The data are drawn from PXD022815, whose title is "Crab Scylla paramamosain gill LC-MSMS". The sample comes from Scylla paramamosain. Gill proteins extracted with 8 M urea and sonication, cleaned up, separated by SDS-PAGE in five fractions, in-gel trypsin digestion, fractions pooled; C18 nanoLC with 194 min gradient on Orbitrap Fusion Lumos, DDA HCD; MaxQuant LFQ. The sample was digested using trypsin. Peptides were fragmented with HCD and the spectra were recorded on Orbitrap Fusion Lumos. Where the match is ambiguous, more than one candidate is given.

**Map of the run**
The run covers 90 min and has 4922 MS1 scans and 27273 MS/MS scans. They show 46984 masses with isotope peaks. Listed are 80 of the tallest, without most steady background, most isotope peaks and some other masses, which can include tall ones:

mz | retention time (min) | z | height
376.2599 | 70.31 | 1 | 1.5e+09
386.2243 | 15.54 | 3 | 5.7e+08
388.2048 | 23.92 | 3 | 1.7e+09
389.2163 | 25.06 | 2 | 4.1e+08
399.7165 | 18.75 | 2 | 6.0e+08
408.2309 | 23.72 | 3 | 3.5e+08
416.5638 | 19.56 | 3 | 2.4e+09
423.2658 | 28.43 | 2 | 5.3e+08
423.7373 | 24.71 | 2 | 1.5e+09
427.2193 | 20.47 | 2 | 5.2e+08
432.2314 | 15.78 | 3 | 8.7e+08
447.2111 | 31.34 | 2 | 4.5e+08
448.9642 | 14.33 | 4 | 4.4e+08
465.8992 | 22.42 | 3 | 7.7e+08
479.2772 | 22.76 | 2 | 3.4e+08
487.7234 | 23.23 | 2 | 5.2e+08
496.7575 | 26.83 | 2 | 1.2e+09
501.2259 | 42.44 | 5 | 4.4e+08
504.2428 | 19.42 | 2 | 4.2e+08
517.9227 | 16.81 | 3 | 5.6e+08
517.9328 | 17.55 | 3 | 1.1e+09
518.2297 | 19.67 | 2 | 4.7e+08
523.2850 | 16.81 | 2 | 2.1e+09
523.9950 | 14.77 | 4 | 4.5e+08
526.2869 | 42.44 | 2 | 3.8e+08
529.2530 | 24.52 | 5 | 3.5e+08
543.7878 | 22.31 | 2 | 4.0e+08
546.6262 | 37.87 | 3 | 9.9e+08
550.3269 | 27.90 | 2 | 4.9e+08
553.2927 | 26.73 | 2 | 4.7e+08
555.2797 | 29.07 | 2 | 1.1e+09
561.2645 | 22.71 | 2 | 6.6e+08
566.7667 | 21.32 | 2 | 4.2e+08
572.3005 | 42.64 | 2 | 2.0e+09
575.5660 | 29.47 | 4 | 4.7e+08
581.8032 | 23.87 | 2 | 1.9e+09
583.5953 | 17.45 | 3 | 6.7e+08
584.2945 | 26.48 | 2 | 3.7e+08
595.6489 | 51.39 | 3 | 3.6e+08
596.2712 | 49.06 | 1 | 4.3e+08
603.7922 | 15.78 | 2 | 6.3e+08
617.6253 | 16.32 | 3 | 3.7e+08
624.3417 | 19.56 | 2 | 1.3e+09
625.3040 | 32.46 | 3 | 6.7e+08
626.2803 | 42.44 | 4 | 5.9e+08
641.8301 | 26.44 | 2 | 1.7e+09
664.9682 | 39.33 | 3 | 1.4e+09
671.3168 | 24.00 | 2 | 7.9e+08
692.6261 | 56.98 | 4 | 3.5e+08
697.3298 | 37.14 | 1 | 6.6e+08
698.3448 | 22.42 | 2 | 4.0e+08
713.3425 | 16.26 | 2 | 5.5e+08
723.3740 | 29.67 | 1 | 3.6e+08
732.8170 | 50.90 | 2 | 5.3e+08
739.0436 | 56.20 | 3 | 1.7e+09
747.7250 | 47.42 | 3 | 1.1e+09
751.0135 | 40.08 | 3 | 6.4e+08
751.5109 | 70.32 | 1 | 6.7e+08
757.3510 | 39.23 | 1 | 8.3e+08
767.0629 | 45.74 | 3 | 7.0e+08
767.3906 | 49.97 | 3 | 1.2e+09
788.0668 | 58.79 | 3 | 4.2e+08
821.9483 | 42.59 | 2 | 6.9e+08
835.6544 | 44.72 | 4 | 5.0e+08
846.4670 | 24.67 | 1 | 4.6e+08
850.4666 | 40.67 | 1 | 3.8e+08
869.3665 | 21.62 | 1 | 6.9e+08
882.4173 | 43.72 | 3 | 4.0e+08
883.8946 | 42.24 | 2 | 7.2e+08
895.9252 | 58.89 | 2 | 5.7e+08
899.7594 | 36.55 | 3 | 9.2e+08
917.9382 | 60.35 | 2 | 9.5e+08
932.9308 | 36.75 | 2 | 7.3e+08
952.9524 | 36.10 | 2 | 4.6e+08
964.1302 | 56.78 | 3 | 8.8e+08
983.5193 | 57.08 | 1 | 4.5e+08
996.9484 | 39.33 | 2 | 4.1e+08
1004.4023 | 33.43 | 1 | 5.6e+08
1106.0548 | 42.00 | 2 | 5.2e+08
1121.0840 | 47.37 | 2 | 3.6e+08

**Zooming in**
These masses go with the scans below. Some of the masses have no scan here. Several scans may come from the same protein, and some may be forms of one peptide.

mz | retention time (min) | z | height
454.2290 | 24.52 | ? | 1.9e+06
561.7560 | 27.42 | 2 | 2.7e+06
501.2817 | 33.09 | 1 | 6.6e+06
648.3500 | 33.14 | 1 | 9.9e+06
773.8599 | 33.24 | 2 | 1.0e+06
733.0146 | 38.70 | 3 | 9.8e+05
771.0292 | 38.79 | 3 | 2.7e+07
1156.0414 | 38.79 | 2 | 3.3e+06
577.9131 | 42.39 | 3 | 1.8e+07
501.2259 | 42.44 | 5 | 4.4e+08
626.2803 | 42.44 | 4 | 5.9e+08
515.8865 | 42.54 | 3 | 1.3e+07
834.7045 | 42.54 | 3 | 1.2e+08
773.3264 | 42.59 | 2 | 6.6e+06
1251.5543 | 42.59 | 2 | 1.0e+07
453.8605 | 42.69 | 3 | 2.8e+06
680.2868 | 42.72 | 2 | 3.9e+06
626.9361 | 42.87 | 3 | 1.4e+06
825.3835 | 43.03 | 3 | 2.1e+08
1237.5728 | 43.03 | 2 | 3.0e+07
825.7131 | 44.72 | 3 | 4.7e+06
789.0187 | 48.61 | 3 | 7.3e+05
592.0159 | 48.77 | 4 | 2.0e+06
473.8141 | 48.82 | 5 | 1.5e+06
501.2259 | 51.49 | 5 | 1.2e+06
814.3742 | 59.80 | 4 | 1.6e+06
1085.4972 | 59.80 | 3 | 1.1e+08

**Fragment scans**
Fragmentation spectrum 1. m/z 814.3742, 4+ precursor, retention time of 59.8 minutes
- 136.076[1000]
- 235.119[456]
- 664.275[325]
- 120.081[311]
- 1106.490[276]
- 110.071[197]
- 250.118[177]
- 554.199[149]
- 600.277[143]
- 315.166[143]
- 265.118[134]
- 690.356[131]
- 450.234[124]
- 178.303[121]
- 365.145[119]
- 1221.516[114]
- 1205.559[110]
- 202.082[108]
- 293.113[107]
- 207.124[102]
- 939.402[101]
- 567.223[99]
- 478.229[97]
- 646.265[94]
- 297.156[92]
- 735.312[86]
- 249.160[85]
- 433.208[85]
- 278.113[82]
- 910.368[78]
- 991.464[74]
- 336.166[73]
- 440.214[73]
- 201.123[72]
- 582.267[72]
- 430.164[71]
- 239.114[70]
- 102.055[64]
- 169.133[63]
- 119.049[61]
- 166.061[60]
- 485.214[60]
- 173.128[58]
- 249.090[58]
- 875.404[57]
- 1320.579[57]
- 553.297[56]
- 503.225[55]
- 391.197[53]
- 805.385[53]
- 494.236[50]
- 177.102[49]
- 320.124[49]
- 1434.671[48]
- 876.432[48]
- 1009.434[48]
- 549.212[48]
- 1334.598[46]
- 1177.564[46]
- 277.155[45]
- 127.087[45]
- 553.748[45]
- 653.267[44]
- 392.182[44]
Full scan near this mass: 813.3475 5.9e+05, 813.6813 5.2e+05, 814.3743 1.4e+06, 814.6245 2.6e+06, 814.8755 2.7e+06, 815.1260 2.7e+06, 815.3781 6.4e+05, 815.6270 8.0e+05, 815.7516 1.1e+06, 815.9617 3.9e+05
Annotation:
| m/z | ion |
|---|---|
| 430.164 | y3 |
| 567.223 | y4 |
| 664.275 | y5 |
| 735.312 | y6 |
| 939.402 | y8 |
| 201.123 | b2 |
| 315.166 | b3 |
| 478.229 | b4 |
| 265.118 | y2-CH4SO |
| 503.225 | y4-CH4SO |
| 549.212 | y4-H2O |
| 600.277 | y5-CH4SO |
| 646.265 | y5-H2O |
| 875.404 | y8-CH4SO |
| 297.156 | b3-H2O |
| 173.128 | a2 |
| 450.234 | a4 |
| 336.166 | internal-PHT |
| 365.145 | internal-SNY |
| 391.197 | internal-NYL |
| 392.182 | internal-YLD |
| 440.214 | internal-PVNE |
| 494.236 | internal-NELH |
| 553.297 | internal-PVNEL |
| 554.199 | internal-HWDD |
| 690.356 | internal-PVNELH |
| 102.055 | immonium E |
| 110.071 | immonium H |
| 120.081 | immonium F |
| 136.076 | immonium Y |
Top hit: LSNYLDPVNELHWDDVIYEGFAPHTM[Oxidation]Y (0.90)

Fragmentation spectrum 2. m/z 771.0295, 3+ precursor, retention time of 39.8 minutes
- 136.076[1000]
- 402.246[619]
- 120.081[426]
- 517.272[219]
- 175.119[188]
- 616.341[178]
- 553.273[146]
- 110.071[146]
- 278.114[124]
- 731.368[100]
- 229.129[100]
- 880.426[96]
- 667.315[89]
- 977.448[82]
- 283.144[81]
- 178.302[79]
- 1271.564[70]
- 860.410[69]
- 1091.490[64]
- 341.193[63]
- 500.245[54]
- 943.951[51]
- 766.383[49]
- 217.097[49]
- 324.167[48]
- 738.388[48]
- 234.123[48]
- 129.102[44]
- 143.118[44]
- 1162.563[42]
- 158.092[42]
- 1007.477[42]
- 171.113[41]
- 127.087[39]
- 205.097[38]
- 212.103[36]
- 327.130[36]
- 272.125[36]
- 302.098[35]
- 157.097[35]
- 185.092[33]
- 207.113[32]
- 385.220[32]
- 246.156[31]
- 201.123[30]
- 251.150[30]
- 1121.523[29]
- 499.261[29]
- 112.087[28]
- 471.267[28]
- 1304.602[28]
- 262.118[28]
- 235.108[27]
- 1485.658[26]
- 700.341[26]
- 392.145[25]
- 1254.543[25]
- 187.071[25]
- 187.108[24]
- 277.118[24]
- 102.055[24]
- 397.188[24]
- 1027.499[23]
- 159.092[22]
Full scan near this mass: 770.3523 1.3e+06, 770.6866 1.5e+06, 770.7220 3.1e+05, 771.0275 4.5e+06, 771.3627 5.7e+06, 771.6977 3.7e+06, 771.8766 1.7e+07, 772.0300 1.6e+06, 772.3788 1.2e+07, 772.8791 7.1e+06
Annotation:
| m/z | ion |
|---|---|
| 175.119 | y1 |
| 246.156 | y2 |
| 402.246 | y4 |
| 517.272 | y5 |
| 616.341 | y6 |
| 731.368 | y7 |
| 860.410 | y8 |
| 1007.477 | y9 |
| 1121.523 | y10 |
| 943.951 | y17^2 |
| 278.114 | b3 |
| 977.448 | b9 |
| 1091.490 | b10 |
| 1304.602 | b12 |
| 158.092 | y1-NH3 |
| 229.129 | y2-NH3 |
| 385.220 | y4-NH3 |
| 499.261 | y5-H2O |
| 500.245 | y5-NH3 |
| 129.102 | internal-GV-CO |
| 143.118 | internal-VA-CO |
| 157.097 | internal-GV |
| 171.113 | internal-VA |
| 185.092 | internal-PS |
| 234.123 | internal-NF-CO |
| 262.118 | internal-NF |
| 272.125 | internal-VDG |
| 277.118 | internal-FE |
| 327.130 | internal-PDN |
| 341.193 | internal-PSR |
| 392.145 | internal-FED |
| 553.273 | internal-PSRPD |
| 667.315 | internal-PSRPDN |
| 102.055 | immonium E |
| 112.087 | immonium R-NH3 |
| 120.081 | immonium F |
| 136.076 | immonium Y |
Top hit: GGYFPSRPDNVNFEDVDGVAR (0.99)

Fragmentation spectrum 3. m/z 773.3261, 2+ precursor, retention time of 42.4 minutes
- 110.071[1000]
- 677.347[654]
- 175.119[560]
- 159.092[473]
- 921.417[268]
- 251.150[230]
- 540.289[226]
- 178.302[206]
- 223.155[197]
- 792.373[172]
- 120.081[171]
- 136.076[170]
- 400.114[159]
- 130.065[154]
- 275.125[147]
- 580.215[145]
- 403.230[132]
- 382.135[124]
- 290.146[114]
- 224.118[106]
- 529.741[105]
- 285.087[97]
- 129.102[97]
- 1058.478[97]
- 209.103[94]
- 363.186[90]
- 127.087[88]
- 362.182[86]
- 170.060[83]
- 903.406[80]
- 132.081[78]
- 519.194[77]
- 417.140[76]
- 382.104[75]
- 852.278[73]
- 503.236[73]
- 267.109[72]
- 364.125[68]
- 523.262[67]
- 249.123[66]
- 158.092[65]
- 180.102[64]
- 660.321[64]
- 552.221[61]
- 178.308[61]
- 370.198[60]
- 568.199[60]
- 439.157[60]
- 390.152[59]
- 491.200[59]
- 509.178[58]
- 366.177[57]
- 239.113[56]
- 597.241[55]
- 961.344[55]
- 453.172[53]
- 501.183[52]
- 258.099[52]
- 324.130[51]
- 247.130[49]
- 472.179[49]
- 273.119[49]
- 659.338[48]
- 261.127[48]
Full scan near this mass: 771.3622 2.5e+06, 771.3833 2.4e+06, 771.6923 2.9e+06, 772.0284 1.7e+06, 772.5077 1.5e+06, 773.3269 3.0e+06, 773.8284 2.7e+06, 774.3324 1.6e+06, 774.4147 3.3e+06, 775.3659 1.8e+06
Annotation:
| m/z | ion |
|---|---|
| 175.119 | y1 |
| 290.146 | y2 |
| 403.230 | y3 |
| 540.289 | y4 |
| 677.347 | y5 |
| 792.373 | y6 |
| 921.417 | y7 |
| 1058.478 | y8 |
| 529.741 | y8^2 |
| 417.140 | b3 |
| 158.092 | y1-NH3 |
| 273.119 | y2-NH3 |
| 523.262 | y4-NH3 |
| 659.338 | y5-H2O |
| 660.321 | y5-NH3 |
| 903.406 | y7-H2O |
| 209.103 | internal-AH |
| 223.155 | internal-HI-CO |
| 239.113 | internal-HE-CO |
| 247.130 | internal-HH-CO |
| 251.150 | internal-HI |
| 267.109 | internal-HE |
| 275.125 | internal-HH |
| 324.130 | internal-DAH |
| 364.125 | internal-HED-H2O |
| 366.177 | internal-HID |
| 382.135 | internal-HED |
| 390.152 | internal-DHH |
| 439.157 | internal-DDAH |
| 453.172 | internal-DAHE |
| 503.236 | internal-DHHI |
| 519.194 | internal-HEDH |
| 110.071 | immonium H |
| 159.092 | immonium W |
Top hit: WDDAHEDHHIDR (0.99)

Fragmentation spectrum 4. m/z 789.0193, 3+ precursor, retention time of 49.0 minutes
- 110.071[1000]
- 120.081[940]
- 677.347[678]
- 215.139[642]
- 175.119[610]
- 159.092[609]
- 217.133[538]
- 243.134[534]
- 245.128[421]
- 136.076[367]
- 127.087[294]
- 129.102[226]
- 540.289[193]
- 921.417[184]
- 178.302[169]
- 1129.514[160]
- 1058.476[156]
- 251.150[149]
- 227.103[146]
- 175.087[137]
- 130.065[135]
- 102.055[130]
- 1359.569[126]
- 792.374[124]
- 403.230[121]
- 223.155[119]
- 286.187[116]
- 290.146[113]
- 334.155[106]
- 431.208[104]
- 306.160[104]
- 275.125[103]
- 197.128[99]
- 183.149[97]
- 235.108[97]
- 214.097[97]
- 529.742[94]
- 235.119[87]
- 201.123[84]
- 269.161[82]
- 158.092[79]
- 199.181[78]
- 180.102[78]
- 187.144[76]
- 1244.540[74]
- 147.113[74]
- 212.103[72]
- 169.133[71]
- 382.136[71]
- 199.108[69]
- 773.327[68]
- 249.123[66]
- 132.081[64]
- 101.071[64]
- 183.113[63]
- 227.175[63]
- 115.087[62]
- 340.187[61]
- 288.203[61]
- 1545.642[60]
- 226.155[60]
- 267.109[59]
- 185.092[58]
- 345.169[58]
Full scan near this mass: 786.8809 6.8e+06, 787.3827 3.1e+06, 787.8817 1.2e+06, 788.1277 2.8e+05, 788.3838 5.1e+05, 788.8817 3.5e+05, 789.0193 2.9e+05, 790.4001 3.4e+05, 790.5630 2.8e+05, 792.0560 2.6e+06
Compared with scan 3, the neutral mass is about 819.40 Da heavier. Recurring here: that scan's y2, y3, y4, y5, y6, y7, y8 and y8^2.
Annotation:
| m/z | ion |
|---|---|
| 175.119 | y1 |
| 290.146 | y2 |
| 403.230 | y3 |
| 540.289 | y4 |
| 677.347 | y5 |
| 792.374 | y6 |
| 921.417 | y7 |
| 1058.476 | y8 |
| 529.742 | y8^2 |
| 1129.514 | y9 |
| 1244.540 | y10 |
| 1359.569 | y11 |
| 1545.642 | y12 |
| 773.327 | y12^2 |
| 243.134 | b2 |
| 158.092 | y1-NH3 |
| 215.139 | a2 |
| 217.133 | internal-FP-CO |
| 223.155 | internal-HI-CO |
| 245.128 | internal-FP |
| 251.150 | internal-HI |
| 267.109 | internal-HE |
| 275.125 | internal-HH |
| 306.160 | internal-FW-CO |
| 334.155 | internal-FW |
| 382.136 | internal-HED |
| 431.208 | internal-PFW |
| 102.055 | immonium E |
| 110.071 | immonium H |
| 120.081 | immonium F |
| 159.092 | immonium W |
Top hit: LEFPFWWDDAHEDHHIDR (0.99)

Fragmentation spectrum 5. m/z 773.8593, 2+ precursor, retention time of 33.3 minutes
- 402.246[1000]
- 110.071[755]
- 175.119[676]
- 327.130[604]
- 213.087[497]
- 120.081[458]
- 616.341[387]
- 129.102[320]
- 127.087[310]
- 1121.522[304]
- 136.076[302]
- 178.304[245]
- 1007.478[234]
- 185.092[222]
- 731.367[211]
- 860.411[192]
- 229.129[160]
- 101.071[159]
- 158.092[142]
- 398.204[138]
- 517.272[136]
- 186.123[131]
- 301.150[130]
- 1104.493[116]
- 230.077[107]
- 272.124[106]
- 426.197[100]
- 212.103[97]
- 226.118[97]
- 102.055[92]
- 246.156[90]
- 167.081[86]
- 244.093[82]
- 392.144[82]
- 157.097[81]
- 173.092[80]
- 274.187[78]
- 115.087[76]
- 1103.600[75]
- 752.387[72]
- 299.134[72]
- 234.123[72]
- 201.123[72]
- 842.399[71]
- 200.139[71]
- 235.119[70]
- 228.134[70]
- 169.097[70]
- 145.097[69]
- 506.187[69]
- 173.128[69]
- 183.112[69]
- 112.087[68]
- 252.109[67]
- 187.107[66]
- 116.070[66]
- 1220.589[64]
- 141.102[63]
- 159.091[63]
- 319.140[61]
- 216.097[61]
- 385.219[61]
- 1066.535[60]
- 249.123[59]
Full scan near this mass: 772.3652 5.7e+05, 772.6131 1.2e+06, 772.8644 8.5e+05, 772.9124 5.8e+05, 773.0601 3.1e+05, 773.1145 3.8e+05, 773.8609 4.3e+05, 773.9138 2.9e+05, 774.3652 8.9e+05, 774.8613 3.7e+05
Relative to scan 2, this peptide measures about 764.36 Da lighter. The peaks in common include scan 2's y2, y4, y5, y6, y7, y8, y9 and y10. Moved by the same mass: that scan's b9 to 213.087 (b2 here), b10 to 327.130 (b3 here).
Annotation:
| m/z | ion |
|---|---|
| 175.119 | y1 |
| 246.156 | y2 |
| 402.246 | y4 |
| 517.272 | y5 |
| 616.341 | y6 |
| 731.367 | y7 |
| 860.411 | y8 |
| 1007.478 | y9 |
| 1121.522 | y10 |
| 1220.589 | y11 |
| 213.087 | b2 |
| 327.130 | b3 |
| 426.197 | b4 |
| 158.092 | y1-NH3 |
| 229.129 | y2-NH3 |
| 385.219 | y4-NH3 |
| 842.399 | y8-H2O |
| 1104.493 | y10-NH3 |
| 185.092 | a2 |
| 299.134 | a3 |
| 398.204 | a4 |
| 129.102 | internal-GV-CO |
| 157.097 | internal-GV |
| 228.134 | internal-GVA |
| 230.077 | internal-DN |
| 272.124 | internal-VDG |
| 392.144 | internal-FED |
| 506.187 | internal-NFED |
| 102.055 | immonium E |
| 112.087 | immonium R-NH3 |
| 120.081 | immonium F |
Top hit: PDNVNFEDVDGVAR (0.99)

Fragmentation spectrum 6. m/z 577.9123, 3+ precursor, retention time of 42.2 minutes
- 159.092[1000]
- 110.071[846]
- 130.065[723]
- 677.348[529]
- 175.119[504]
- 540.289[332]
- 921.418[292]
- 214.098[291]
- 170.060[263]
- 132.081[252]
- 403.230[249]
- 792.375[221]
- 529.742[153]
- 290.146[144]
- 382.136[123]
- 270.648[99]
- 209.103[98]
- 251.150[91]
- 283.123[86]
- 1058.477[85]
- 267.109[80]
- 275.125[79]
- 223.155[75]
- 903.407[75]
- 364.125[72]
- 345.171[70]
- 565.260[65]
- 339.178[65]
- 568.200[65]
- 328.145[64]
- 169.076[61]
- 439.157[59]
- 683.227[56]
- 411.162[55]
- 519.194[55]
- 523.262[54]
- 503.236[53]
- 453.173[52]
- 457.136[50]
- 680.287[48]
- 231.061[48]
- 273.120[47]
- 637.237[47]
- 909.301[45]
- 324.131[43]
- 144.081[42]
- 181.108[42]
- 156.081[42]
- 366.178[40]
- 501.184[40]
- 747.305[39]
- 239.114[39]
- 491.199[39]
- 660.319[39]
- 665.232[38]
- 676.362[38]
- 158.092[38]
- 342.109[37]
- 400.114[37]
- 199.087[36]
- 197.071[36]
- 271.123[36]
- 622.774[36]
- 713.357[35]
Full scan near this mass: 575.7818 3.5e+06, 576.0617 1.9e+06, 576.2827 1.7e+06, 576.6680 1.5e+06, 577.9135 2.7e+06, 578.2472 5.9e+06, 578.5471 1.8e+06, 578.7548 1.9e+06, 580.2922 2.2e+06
Relative to scan 3, this peptide measures about 186.08 Da heavier. The peaks in common include that scan's y2, y3, y4, y5, y6, y7, y8 and y8^2.
Annotation:
| m/z | ion |
|---|---|
| 175.119 | y1 |
| 290.146 | y2 |
| 403.230 | y3 |
| 540.289 | y4 |
| 270.648 | y4^2 |
| 677.348 | y5 |
| 339.178 | y5^2 |
| 792.375 | y6 |
| 921.418 | y7 |
| 1058.477 | y8 |
| 529.742 | y8^2 |
| 565.260 | y9^2 |
| 622.774 | y10^2 |
| 680.287 | y11^2 |
| 158.092 | y1-NH3 |
| 273.120 | y2-NH3 |
| 523.262 | y4-NH3 |
| 660.319 | y5-NH3 |
| 903.407 | y7-H2O |
| 519.194 | b8-H2O^2 |
| 345.171 | a2 |
| 181.108 | internal-AH-CO |
| 209.103 | internal-AH |
| 223.155 | internal-HI-CO |
| 231.061 | internal-DD |
| 239.114 | internal-HE-CO |
| 251.150 | internal-HI |
| 267.109 | internal-HE |
| 275.125 | internal-HH |
| 324.131 | internal-DAH |
| 364.125 | internal-HED-H2O |
| 366.178 | internal-HID |
| 382.136 | internal-HED |
| 439.157 | internal-DDAH |
| 453.173 | internal-DAHE |
| 503.236 | internal-DHHI |
| 110.071 | immonium H |
| 159.092 | immonium W |
Top hit: WWDDAHEDHHIDR (0.99)

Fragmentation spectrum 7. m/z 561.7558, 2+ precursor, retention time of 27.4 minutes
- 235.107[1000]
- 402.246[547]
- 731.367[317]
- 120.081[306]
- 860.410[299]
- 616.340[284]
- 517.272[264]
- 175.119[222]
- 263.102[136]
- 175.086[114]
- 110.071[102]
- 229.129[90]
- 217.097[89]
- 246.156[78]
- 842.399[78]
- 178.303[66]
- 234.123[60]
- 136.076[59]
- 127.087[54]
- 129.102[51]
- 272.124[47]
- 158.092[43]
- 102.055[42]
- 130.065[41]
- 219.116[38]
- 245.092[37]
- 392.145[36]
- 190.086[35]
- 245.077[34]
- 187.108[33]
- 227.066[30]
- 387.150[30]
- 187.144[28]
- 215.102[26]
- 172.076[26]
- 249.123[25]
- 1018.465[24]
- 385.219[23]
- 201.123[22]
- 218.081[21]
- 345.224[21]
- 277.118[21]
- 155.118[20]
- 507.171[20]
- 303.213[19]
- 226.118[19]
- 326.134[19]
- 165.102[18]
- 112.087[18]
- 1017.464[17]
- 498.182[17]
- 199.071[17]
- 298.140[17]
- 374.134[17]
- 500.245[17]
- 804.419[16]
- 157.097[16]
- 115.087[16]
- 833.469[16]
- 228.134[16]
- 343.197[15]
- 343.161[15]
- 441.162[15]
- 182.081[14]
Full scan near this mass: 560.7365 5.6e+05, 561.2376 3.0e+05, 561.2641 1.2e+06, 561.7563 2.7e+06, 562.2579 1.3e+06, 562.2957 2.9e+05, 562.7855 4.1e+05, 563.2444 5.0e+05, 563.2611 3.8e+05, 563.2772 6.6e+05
Against scan 5, this peptide measures about 424.21 Da lighter. The peaks in common include that scan's y1, y2, y4, y5, y6, y7 and y8.
Annotation:
| m/z | ion |
|---|---|
| 175.119 | y1 |
| 246.156 | y2 |
| 345.224 | y3 |
| 402.246 | y4 |
| 517.272 | y5 |
| 616.340 | y6 |
| 731.367 | y7 |
| 860.410 | y8 |
| 263.102 | b2 |
| 392.145 | b3 |
| 507.171 | b4 |
| 158.092 | y1-NH3 |
| 229.129 | y2-NH3 |
| 385.219 | y4-NH3 |
| 500.245 | y5-NH3 |
| 842.399 | y8-H2O |
| 245.092 | b2-H2O |
| 374.134 | b3-H2O |
| 235.107 | a2 |
| 129.102 | internal-GV-CO |
| 157.097 | internal-GV |
| 187.108 | internal-DV-CO |
| 215.102 | internal-DV |
| 227.066 | internal-ED-H2O |
| 228.134 | internal-GVA |
| 245.077 | internal-ED |
| 249.123 | internal-FE-CO |
| 272.124 | internal-VDG |
| 277.118 | internal-FE |
| 343.161 | internal-DGVA |
| 387.150 | internal-DVDG |
| 102.055 | immonium E |
| 112.087 | immonium R-NH3 |
| 120.081 | immonium F |
Top hit: N[Deamidated]FEDVDGVAR (0.99)

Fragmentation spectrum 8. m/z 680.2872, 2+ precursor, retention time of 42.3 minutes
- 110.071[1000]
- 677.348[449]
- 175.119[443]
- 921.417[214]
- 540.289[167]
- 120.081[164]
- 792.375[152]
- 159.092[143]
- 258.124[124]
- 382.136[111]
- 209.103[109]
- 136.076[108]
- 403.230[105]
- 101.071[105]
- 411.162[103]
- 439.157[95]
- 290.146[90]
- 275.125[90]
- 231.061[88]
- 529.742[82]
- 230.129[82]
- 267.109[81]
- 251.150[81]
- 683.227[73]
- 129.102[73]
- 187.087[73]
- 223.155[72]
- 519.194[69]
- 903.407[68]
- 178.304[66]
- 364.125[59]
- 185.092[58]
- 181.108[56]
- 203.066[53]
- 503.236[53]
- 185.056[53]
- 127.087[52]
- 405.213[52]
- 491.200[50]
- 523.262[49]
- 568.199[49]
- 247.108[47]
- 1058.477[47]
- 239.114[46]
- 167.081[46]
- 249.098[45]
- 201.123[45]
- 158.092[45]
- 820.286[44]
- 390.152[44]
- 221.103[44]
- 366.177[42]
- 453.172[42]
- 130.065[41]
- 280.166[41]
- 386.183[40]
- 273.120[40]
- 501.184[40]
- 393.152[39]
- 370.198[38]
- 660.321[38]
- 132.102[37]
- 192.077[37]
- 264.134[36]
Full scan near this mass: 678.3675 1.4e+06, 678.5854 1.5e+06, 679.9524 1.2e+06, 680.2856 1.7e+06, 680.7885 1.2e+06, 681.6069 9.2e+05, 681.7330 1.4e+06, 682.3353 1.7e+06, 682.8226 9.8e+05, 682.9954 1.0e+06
Against scan 3, this peptide measures about 186.08 Da lighter. Shared peaks include that scan's y2, y3, y4, y5, y6, y7, y8 and y8^2. Moved by the same mass: that scan's b3 to 231.061 (b2 here).
Annotation:
| m/z | ion |
|---|---|
| 175.119 | y1 |
| 290.146 | y2 |
| 403.230 | y3 |
| 540.289 | y4 |
| 677.348 | y5 |
| 792.375 | y6 |
| 921.417 | y7 |
| 1058.477 | y8 |
| 529.742 | y8^2 |
| 231.061 | b2 |
| 439.157 | b4 |
| 568.199 | b5 |
| 683.227 | b6 |
| 820.286 | b7 |
| 158.092 | y1-NH3 |
| 273.120 | y2-NH3 |
| 523.262 | y4-NH3 |
| 660.321 | y5-NH3 |
| 903.407 | y7-H2O |
| 203.066 | a2 |
| 411.162 | a4 |
| 181.108 | internal-AH-CO |
| 209.103 | internal-AH |
| 223.155 | internal-HI-CO |
| 239.114 | internal-HE-CO |
| 249.098 | internal-HE-H2O |
| 251.150 | internal-HI |
| 267.109 | internal-HE |
| 275.125 | internal-HH |
| 364.125 | internal-HED-H2O |
| 366.177 | internal-HID |
| 382.136 | internal-HED |
| 390.152 | internal-DHH |
| 453.172 | internal-DAHE |
| 503.236 | internal-DHHI |
| 519.194 | internal-HEDH |
| 110.071 | immonium H |
Top hit: DDAHEDHHIDR (0.99)

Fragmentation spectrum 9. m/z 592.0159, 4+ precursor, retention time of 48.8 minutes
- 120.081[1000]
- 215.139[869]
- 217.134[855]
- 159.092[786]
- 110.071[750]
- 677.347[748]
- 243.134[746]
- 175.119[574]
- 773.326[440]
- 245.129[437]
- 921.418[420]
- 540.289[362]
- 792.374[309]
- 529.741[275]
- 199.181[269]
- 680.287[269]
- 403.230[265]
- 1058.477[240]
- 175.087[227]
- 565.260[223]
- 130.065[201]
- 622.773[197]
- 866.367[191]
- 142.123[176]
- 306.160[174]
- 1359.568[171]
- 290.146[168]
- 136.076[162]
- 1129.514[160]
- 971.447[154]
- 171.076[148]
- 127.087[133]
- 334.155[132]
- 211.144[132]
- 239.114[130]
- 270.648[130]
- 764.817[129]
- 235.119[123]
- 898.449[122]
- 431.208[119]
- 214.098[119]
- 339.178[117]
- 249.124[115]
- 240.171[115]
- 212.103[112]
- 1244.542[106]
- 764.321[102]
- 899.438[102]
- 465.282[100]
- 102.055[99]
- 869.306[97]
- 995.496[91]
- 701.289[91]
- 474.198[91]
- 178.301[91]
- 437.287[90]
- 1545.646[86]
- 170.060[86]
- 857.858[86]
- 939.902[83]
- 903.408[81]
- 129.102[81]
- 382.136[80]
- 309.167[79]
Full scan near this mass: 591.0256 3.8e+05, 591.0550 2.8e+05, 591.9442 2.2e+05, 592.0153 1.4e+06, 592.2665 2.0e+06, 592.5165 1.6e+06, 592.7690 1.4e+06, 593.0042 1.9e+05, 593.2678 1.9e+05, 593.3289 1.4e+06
The same neutral mass as scan 4, in a different charge state and at about the same time. The peaks in common include scan 4's y7, y8, y8^2, y9, y10, y11, y12 and y12^2.
Annotation:
| m/z | ion |
|---|---|
| 175.119 | y1 |
| 290.146 | y2 |
| 403.230 | y3 |
| 540.289 | y4 |
| 270.648 | y4^2 |
| 677.347 | y5 |
| 339.178 | y5^2 |
| 792.374 | y6 |
| 921.418 | y7 |
| 1058.477 | y8 |
| 529.741 | y8^2 |
| 1129.514 | y9 |
| 565.260 | y9^2 |
| 1244.542 | y10 |
| 622.773 | y10^2 |
| 1359.568 | y11 |
| 680.287 | y11^2 |
| 1545.646 | y12 |
| 773.326 | y12^2 |
| 866.367 | y13^2 |
| 939.902 | y14^2 |
| 243.134 | b2 |
| 903.408 | y7-H2O |
| 764.321 | y12-H2O^2 |
| 764.817 | y12-NH3^2 |
| 857.858 | y13-NH3^2 |
| 215.139 | a2 |
| 217.134 | internal-FP-CO |
| 245.129 | internal-FP |
| 306.160 | internal-FW-CO |
| 334.155 | internal-FW |
| 382.136 | internal-HED |
| 431.208 | internal-PFW |
| 102.055 | immonium E |
| 110.071 | immonium H |
| 120.081 | immonium F |
| 159.092 | immonium W |
Top hit: LEFPFWWDDAHEDHHIDR (0.99)

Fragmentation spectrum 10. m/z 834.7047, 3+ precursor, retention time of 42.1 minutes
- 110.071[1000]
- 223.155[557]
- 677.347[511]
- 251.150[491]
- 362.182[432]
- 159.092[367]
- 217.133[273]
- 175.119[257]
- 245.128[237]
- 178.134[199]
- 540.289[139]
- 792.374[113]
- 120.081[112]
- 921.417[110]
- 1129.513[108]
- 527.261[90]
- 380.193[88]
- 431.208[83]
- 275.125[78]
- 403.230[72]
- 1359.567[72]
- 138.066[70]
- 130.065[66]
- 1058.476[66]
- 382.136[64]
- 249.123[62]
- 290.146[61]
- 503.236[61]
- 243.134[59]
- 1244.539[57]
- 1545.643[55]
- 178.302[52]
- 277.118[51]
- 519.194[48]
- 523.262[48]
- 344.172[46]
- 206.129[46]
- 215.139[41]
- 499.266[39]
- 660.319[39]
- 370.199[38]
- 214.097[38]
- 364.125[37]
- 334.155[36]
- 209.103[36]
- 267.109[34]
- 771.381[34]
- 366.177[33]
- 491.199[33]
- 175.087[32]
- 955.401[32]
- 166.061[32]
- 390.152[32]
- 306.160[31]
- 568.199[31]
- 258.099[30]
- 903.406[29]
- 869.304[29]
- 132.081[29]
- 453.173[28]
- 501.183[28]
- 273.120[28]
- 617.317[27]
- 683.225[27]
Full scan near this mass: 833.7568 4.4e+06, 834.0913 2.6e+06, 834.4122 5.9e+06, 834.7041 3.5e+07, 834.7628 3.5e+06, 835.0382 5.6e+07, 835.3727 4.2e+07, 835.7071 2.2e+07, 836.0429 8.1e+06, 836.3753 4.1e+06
Against scan 4, this peptide measures about 137.06 Da heavier. Recurring here: scan 4's y5, y6, y7, y8, y9, y10, y11 and y12. Shifted by that mass: scan 4's b2 to 380.193 (b3 here).
Annotation:
| m/z | ion |
|---|---|
| 175.119 | y1 |
| 290.146 | y2 |
| 403.230 | y3 |
| 540.289 | y4 |
| 677.347 | y5 |
| 792.374 | y6 |
| 921.417 | y7 |
| 1058.476 | y8 |
| 1129.513 | y9 |
| 1244.539 | y10 |
| 1359.567 | y11 |
| 1545.643 | y12 |
| 251.150 | b2 |
| 380.193 | b3 |
| 527.261 | b4 |
| 771.381 | b6 |
| 273.120 | y2-NH3 |
| 523.262 | y4-NH3 |
| 660.319 | y5-NH3 |
| 903.406 | y7-H2O |
| 362.182 | b3-H2O |
| 223.155 | a2 |
| 499.266 | a4 |
| 209.103 | internal-AH |
| 215.139 | internal-LE-CO |
| 217.133 | internal-FP-CO |
| 243.134 | internal-LE |
| 245.128 | internal-FP |
| 249.123 | internal-EF-CO |
| 267.109 | internal-HE |
| 275.125 | internal-HH |
| 277.118 | internal-EF |
| 306.160 | internal-FW-CO |
| 334.155 | internal-FW |
| 364.125 | internal-HED-H2O |
| 366.177 | internal-HID |
| 382.136 | internal-HED |
| 390.152 | internal-DHH |
| 431.208 | internal-PFW |
| 453.173 | internal-DAHE |
| 503.236 | internal-DHHI |
| 519.194 | internal-HEDH |
| 110.071 | immonium H |
| 120.081 | immonium F |
| 159.092 | immonium W |
Top hit: HLEFPFWWDDAHEDHHIDR (0.99)

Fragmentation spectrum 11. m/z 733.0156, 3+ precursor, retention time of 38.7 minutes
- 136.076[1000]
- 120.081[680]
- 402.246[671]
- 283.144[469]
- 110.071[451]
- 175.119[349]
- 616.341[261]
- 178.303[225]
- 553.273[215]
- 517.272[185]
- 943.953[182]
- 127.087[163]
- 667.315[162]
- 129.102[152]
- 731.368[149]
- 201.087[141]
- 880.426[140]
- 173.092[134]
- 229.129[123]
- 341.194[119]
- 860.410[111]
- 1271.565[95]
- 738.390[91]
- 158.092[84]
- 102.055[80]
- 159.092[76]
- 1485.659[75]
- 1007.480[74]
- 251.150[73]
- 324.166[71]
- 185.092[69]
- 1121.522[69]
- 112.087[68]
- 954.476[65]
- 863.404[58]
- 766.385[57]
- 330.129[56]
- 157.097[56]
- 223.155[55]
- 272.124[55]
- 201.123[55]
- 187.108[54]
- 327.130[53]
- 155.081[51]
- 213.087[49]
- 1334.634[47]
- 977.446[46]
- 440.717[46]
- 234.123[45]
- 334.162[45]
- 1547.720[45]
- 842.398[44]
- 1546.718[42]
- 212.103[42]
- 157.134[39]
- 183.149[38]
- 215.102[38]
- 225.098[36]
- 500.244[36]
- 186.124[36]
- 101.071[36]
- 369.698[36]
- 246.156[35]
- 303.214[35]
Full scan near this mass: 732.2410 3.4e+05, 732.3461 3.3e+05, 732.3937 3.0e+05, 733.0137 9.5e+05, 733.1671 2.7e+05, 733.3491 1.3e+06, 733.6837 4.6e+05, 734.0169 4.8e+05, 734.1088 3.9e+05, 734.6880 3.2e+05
Relative to scan 2, this peptide measures about 114.04 Da lighter. Shared peaks include that scan's y4, y5, y6, y7, y8, y9, y10 and y17^2. Shifted by that mass: scan 2's b9 to 863.404 (b7 here), b10 to 977.446 (b8 here).
Annotation:
| m/z | ion |
|---|---|
| 175.119 | y1 |
| 246.156 | y2 |
| 402.246 | y4 |
| 517.272 | y5 |
| 616.341 | y6 |
| 731.368 | y7 |
| 860.410 | y8 |
| 1007.480 | y9 |
| 1121.522 | y10 |
| 1334.634 | y12 |
| 1546.718 | y14 |
| 943.953 | y17^2 |
| 863.404 | b7 |
| 977.446 | b8 |
| 158.092 | y1-NH3 |
| 229.129 | y2-NH3 |
| 500.244 | y5-NH3 |
| 842.398 | y8-H2O |
| 283.144 | a2 |
| 129.102 | internal-GV-CO |
| 157.097 | internal-GV |
| 185.092 | internal-PS |
| 187.108 | internal-DV-CO |
| 213.087 | internal-PD |
| 215.102 | internal-DV |
| 272.124 | internal-VDG |
| 327.130 | internal-PDN |
| 330.129 | internal-DVD |
| 341.194 | internal-PSR |
| 553.273 | internal-PSRPD |
| 667.315 | internal-PSRPDN |
| 102.055 | immonium E |
| 112.087 | immonium R-NH3 |
| 120.081 | immonium F |
| 136.076 | immonium Y |
| 1547.720 | y14+i |
Top hit: YFPSRPDNVNFEDVDGVAR (0.99)

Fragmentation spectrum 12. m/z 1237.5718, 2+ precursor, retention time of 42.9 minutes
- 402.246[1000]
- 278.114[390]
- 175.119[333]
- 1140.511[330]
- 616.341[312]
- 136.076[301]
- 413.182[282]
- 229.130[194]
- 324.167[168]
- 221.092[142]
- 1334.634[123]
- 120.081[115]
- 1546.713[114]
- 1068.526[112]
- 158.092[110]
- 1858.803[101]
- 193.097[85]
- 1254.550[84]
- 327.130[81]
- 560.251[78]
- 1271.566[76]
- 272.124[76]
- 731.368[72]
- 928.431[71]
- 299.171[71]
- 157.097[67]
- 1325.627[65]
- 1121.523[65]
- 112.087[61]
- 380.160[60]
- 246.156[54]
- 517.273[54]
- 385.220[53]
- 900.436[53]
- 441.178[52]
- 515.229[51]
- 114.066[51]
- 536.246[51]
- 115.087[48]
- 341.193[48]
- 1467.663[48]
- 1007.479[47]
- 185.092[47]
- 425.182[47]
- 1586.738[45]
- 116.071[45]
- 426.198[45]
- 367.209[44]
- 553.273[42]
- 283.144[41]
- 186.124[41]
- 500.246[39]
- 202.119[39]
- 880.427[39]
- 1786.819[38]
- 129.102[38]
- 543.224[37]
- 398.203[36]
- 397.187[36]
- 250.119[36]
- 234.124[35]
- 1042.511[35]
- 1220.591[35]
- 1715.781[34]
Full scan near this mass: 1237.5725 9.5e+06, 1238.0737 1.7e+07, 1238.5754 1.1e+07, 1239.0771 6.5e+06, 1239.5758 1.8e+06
Against scan 2, this peptide measures about 163.06 Da heavier. Shared peaks include scan 2's y1, y2, y4, y5, y6, y7, y9 and y10. Moved by the same mass: that scan's b3 to 441.178 (b4 here), b9 to 1140.511 (b10 here), b10 to 1254.550 (b11 here), b12 to 1467.663 (b13 here).
Annotation:
| m/z | ion |
|---|---|
| 175.119 | y1 |
| 246.156 | y2 |
| 402.246 | y4 |
| 517.273 | y5 |
| 616.341 | y6 |
| 731.368 | y7 |
| 1007.479 | y9 |
| 1121.523 | y10 |
| 1220.591 | y11 |
| 1334.634 | y12 |
| 1546.713 | y14 |
| 221.092 | b2 |
| 278.114 | b3 |
| 441.178 | b4 |
| 928.431 | b8 |
| 1140.511 | b10 |
| 1254.550 | b11 |
| 1467.663 | b13 |
| 1858.803 | b16 |
| 158.092 | y1-NH3 |
| 229.130 | y2-NH3 |
| 385.220 | y4-NH3 |
| 500.246 | y5-NH3 |
| 193.097 | a2 |
| 250.119 | a3 |
| 413.182 | a4 |
| 900.436 | a8 |
| 129.102 | internal-GV-CO |
| 157.097 | internal-GV |
| 185.092 | internal-PS |
| 272.124 | internal-VDG |
| 327.130 | internal-PDN |
| 341.193 | internal-PSR |
| 425.182 | internal-GGYF |
| 426.198 | internal-PDNV |
| 553.273 | internal-PSRPD |
| 112.087 | immonium R-NH3 |
| 120.081 | immonium F |
| 136.076 | immonium Y |
Top hit: YGGYFPSRPDNVNFEDVDGVAR (0.98)

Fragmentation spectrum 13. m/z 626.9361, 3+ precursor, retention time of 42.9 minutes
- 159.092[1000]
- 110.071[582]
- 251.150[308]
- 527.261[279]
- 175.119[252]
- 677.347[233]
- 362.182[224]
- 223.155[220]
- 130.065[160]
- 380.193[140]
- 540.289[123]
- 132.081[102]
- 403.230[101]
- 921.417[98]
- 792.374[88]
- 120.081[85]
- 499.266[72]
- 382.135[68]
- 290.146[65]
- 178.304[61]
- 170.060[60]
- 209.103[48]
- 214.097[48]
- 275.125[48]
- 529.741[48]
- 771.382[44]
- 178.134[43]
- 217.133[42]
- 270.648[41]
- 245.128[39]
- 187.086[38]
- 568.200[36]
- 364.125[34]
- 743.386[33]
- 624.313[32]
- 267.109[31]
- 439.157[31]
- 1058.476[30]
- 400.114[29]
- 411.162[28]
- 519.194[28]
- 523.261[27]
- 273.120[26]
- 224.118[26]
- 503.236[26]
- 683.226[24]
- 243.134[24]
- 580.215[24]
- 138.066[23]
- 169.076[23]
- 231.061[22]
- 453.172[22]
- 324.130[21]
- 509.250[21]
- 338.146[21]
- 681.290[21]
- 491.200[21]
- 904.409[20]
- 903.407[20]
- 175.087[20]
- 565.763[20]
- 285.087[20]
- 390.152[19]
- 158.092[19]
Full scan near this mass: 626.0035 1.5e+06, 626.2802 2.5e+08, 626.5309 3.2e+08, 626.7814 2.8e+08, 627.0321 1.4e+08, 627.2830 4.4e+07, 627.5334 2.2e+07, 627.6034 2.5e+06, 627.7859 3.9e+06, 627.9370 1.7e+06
Compared with scan 6, this peptide measures about 147.07 Da heavier. The peaks in common include scan 6's y3, y4, y4^2, y5, y6, y7, y8 and y8^2.
Annotation:
| m/z | ion |
|---|---|
| 175.119 | y1 |
| 290.146 | y2 |
| 403.230 | y3 |
| 540.289 | y4 |
| 270.648 | y4^2 |
| 677.347 | y5 |
| 792.374 | y6 |
| 921.417 | y7 |
| 1058.476 | y8 |
| 529.741 | y8^2 |
| 158.092 | y1-NH3 |
| 273.120 | y2-NH3 |
| 523.261 | y4-NH3 |
| 903.407 | y7-H2O |
| 209.103 | internal-AH |
| 223.155 | internal-HI-CO |
| 231.061 | internal-DD |
| 251.150 | internal-HI |
| 267.109 | internal-HE |
| 275.125 | internal-HH |
| 324.130 | internal-DAH |
| 338.146 | internal-AHE |
| 364.125 | internal-HED-H2O |
| 382.135 | internal-HED |
| 390.152 | internal-DHH |
| 439.157 | internal-DDAH |
| 453.172 | internal-DAHE |
| 503.236 | internal-DHHI |
| 519.194 | internal-HEDH |
| 110.071 | immonium H |
| 120.081 | immonium F |
| 159.092 | immonium W |
| 904.409 | y7-H2O+i |
Top hit: FWWDDAHEDHHIDR (0.98)

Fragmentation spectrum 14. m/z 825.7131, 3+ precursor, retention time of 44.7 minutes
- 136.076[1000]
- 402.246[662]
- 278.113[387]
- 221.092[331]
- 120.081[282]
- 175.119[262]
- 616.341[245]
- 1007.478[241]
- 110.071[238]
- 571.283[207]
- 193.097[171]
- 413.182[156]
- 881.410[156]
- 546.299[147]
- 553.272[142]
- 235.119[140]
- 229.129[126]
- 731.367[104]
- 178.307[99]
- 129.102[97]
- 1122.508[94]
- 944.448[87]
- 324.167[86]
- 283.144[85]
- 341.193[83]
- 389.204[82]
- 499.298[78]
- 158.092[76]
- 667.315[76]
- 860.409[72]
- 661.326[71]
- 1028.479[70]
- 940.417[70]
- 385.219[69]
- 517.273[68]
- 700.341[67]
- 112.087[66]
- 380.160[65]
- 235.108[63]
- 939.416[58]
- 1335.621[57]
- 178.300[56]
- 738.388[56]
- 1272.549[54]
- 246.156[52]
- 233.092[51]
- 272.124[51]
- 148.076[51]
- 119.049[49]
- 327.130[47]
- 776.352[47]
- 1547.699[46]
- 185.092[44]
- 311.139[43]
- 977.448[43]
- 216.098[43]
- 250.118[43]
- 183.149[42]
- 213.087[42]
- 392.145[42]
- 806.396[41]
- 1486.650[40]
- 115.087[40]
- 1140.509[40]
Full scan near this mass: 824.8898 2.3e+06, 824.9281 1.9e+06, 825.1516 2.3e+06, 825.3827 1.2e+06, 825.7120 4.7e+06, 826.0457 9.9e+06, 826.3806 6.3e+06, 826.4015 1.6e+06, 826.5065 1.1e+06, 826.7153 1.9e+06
Compared with scan 12, this peptide measures about 0.99 Da heavier. Shared peaks include scan 12's b10, y1, y2, y4, y5, y6, y7 and y9. Shifted by that mass: scan 12's y10 to 1122.508, y12 to 1335.621, y14 to 1547.699.
Annotation:
| m/z | ion |
|---|---|
| 175.119 | y1 |
| 246.156 | y2 |
| 402.246 | y4 |
| 517.273 | y5 |
| 616.341 | y6 |
| 731.367 | y7 |
| 860.409 | y8 |
| 1007.478 | y9 |
| 1122.508 | y10 |
| 1335.621 | y12 |
| 1547.699 | y14 |
| 944.448 | y17^2 |
| 221.092 | b2 |
| 278.113 | b3 |
| 1140.509 | b10 |
| 158.092 | y1-NH3 |
| 229.129 | y2-NH3 |
| 385.219 | y4-NH3 |
| 193.097 | a2 |
| 250.118 | a3 |
| 185.092 | internal-PS |
| 213.087 | internal-PD |
| 272.124 | internal-VDG |
| 283.144 | internal-YF-CO |
| 311.139 | internal-YF |
| 327.130 | internal-PDN |
| 341.193 | internal-PSR |
| 392.145 | internal-N[Deamidated]FE |
| 553.272 | internal-PSRPD |
| 667.315 | internal-PSRPDN |
| 112.087 | immonium R-NH3 |
| 120.081 | immonium F |
| 136.076 | immonium Y |
Top hit: YGGYFPSRPDNVN[Deamidated]FEDVDGVAR (0.95) or YGGYFPSRPDN[Deamidated]VNFEDVDGVAR (0.05)
Localization is not certain.

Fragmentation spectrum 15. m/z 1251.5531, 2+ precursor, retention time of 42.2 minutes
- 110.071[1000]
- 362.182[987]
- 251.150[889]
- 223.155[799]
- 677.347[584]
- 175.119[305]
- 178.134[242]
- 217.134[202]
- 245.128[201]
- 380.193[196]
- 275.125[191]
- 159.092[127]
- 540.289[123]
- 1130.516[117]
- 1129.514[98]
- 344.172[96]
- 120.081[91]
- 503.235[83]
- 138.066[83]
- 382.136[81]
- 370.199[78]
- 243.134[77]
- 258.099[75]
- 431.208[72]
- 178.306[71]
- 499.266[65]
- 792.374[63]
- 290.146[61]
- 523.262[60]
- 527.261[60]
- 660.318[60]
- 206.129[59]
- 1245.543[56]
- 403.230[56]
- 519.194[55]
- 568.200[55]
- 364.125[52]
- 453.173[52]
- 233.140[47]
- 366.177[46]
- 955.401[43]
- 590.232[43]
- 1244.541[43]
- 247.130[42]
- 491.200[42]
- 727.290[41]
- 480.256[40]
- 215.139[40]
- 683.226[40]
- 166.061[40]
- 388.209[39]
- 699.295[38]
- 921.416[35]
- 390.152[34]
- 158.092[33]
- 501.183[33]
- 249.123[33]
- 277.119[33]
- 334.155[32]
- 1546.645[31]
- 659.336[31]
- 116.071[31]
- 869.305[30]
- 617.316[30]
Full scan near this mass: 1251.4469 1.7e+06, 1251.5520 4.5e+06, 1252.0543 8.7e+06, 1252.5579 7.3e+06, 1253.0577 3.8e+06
The same neutral mass as scan 10, in a different charge state and at about the same time. The peaks in common include that scan's y2, y3, y4, y5, y6, y7, y9 and y10.
Annotation:
| m/z | ion |
|---|---|
| 175.119 | y1 |
| 290.146 | y2 |
| 403.230 | y3 |
| 540.289 | y4 |
| 677.347 | y5 |
| 792.374 | y6 |
| 921.416 | y7 |
| 1129.514 | y9 |
| 1244.541 | y10 |
| 251.150 | b2 |
| 380.193 | b3 |
| 527.261 | b4 |
| 158.092 | y1-NH3 |
| 523.262 | y4-NH3 |
| 659.336 | y5-H2O |
| 660.318 | y5-NH3 |
| 233.140 | b2-H2O |
| 362.182 | b3-H2O |
| 223.155 | a2 |
| 499.266 | a4 |
| 215.139 | internal-LE-CO |
| 217.134 | internal-FP-CO |
| 243.134 | internal-LE |
| 245.128 | internal-FP |
| 247.130 | internal-HH-CO |
| 249.123 | internal-EF-CO |
| 275.125 | internal-HH |
| 277.119 | internal-EF |
| 334.155 | internal-FW |
| 364.125 | internal-HED-H2O |
| 366.177 | internal-HID |
| 382.136 | internal-HED |
| 388.209 | internal-HHI |
| 390.152 | internal-DHH |
| 431.208 | internal-PFW |
| 453.173 | internal-DAHE |
| 503.235 | internal-DHHI |
| 519.194 | internal-HEDH |
| 110.071 | immonium H |
| 120.081 | immonium F |
| 159.092 | immonium W |
| 1130.516 | y9+i |
| 1245.543 | y10+i |
Top hit: HLEFPFWWDDAHEDHHIDR (0.99)

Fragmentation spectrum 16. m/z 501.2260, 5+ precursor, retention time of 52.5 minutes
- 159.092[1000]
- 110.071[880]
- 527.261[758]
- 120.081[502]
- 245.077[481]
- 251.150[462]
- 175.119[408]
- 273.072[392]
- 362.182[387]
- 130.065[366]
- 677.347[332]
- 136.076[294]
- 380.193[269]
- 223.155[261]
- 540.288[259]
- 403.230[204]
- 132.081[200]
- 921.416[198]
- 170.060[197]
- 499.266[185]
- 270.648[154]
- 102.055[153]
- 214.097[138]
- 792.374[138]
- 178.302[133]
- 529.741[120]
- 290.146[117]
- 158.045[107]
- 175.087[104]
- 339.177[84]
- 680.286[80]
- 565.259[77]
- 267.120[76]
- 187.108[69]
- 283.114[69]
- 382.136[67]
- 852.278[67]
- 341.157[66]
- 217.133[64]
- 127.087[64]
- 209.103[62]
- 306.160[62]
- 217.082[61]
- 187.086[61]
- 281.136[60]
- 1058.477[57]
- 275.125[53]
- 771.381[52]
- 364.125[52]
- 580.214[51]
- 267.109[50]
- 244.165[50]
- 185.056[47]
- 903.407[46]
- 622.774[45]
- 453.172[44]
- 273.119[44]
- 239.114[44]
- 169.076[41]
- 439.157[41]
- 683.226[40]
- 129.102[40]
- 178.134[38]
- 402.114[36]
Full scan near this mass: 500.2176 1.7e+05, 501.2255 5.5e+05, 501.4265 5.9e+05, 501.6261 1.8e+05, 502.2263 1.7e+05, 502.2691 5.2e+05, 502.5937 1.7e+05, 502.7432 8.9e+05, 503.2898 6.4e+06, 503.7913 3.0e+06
Same neutral mass as scan 10, in a different charge state, but 10 min later. The peaks in common include scan 10's y1, y2, y3, y4, y5, y6, y7 and y8.
Annotation:
| m/z | ion |
|---|---|
| 175.119 | y1 |
| 290.146 | y2 |
| 403.230 | y3 |
| 540.288 | y4 |
| 270.648 | y4^2 |
| 677.347 | y5 |
| 339.177 | y5^2 |
| 792.374 | y6 |
| 921.416 | y7 |
| 1058.477 | y8 |
| 529.741 | y8^2 |
| 565.259 | y9^2 |
| 622.774 | y10^2 |
| 680.286 | y11^2 |
| 251.150 | b2 |
| 380.193 | b3 |
| 527.261 | b4 |
| 771.381 | b6 |
| 273.119 | y2-NH3 |
| 903.407 | y7-H2O |
| 362.182 | b3-H2O |
| 223.155 | a2 |
| 499.266 | a4 |
| 209.103 | internal-AH |
| 217.082 | internal-ED-CO |
| 239.114 | internal-HE-CO |
| 245.077 | internal-ED |
| 267.109 | internal-HE |
| 275.125 | internal-HH |
| 364.125 | internal-HED-H2O |
| 382.136 | internal-HED |
| 439.157 | internal-DDAH |
| 453.172 | internal-DAHE |
| 102.055 | immonium E |
| 110.071 | immonium H |
| 120.081 | immonium F |
| 159.092 | immonium W |
Top hit: HLEFPFWWDDAHEDHHIDR (0.99)

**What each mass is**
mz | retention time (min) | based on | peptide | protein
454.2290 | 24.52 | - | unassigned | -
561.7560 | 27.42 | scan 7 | N[Deamidated]FEDVDGVAR | Hemocyanin subunit 1 (A0A0U1ZVT9)
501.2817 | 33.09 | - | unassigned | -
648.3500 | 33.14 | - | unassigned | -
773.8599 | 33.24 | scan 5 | PDNVNFEDVDGVAR | Hemocyanin subunit 1 (A0A0U1ZVT9)
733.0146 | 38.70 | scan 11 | YFPSRPDNVNFEDVDGVAR | Hemocyanin subunit 1 (A0A0U1ZVT9)
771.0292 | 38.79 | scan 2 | GGYFPSRPDNVNFEDVDGVAR | Hemocyanin subunit 1 (A0A0U1ZVT9)
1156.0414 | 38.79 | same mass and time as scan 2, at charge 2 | GGYFPSRPDNVNFEDVDGVAR | Hemocyanin subunit 1 (A0A0U1ZVT9)
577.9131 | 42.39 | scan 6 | WWDDAHEDHHIDR | Hemocyanin subunit 1 (A0A0U1ZVT9)
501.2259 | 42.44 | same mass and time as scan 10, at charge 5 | HLEFPFWWDDAHEDHHIDR | Hemocyanin subunit 1 (A0A0U1ZVT9)
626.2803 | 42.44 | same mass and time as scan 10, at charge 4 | HLEFPFWWDDAHEDHHIDR | Hemocyanin subunit 1 (A0A0U1ZVT9)
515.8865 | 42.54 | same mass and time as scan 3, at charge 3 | WDDAHEDHHIDR | Hemocyanin subunit 1 (A0A0U1ZVT9)
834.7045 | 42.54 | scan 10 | HLEFPFWWDDAHEDHHIDR | Hemocyanin subunit 1 (A0A0U1ZVT9)
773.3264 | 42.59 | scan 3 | WDDAHEDHHIDR | Hemocyanin subunit 1 (A0A0U1ZVT9)
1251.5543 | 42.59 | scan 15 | HLEFPFWWDDAHEDHHIDR | Hemocyanin subunit 1 (A0A0U1ZVT9)
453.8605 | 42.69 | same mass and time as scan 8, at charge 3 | DDAHEDHHIDR | Hemocyanin subunit 1 (A0A0U1ZVT9)
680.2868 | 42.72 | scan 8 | DDAHEDHHIDR | Hemocyanin subunit 1 (A0A0U1ZVT9)
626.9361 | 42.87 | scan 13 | FWWDDAHEDHHIDR | Hemocyanin subunit 1 (A0A0U1ZVT9)
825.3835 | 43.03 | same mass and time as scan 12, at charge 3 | YGGYFPSRPDNVNFEDVDGVAR | Hemocyanin subunit 1 (A0A0U1ZVT9)
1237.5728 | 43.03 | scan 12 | YGGYFPSRPDNVNFEDVDGVAR | Hemocyanin subunit 1 (A0A0U1ZVT9)
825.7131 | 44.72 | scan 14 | YGGYFPSRPDNVN[Deamidated]FEDVDGVAR (site uncertain) | Hemocyanin subunit 1 (A0A0U1ZVT9)
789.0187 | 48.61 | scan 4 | LEFPFWWDDAHEDHHIDR | Hemocyanin subunit 1 (A0A0U1ZVT9)
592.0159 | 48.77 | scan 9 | LEFPFWWDDAHEDHHIDR | Hemocyanin subunit 1 (A0A0U1ZVT9)
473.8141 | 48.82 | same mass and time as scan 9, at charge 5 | LEFPFWWDDAHEDHHIDR | Hemocyanin subunit 1 (A0A0U1ZVT9)
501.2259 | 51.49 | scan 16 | HLEFPFWWDDAHEDHHIDR | Hemocyanin subunit 1 (A0A0U1ZVT9)
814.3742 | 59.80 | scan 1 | LSNYLDPVNELHWDDVIYEGFAPHTM[Oxidation]Y | Hemocyanin subunit 1 (A0A0U1ZVT9)
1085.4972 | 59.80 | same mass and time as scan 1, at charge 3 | LSNYLDPVNELHWDDVIYEGFAPHTM[Oxidation]Y | Hemocyanin subunit 1 (A0A0U1ZVT9)

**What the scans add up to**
- Scans 1, 2, 3, 4, 5, 6, 7, 8, 9, 10, 11, 12, 13, 14, 15 and 16: 12 peptides of Hemocyanin subunit 1 (A0A0U1ZVT9). These scans cover residues 220-238, 259-285 and 287-308 of its 676 residues.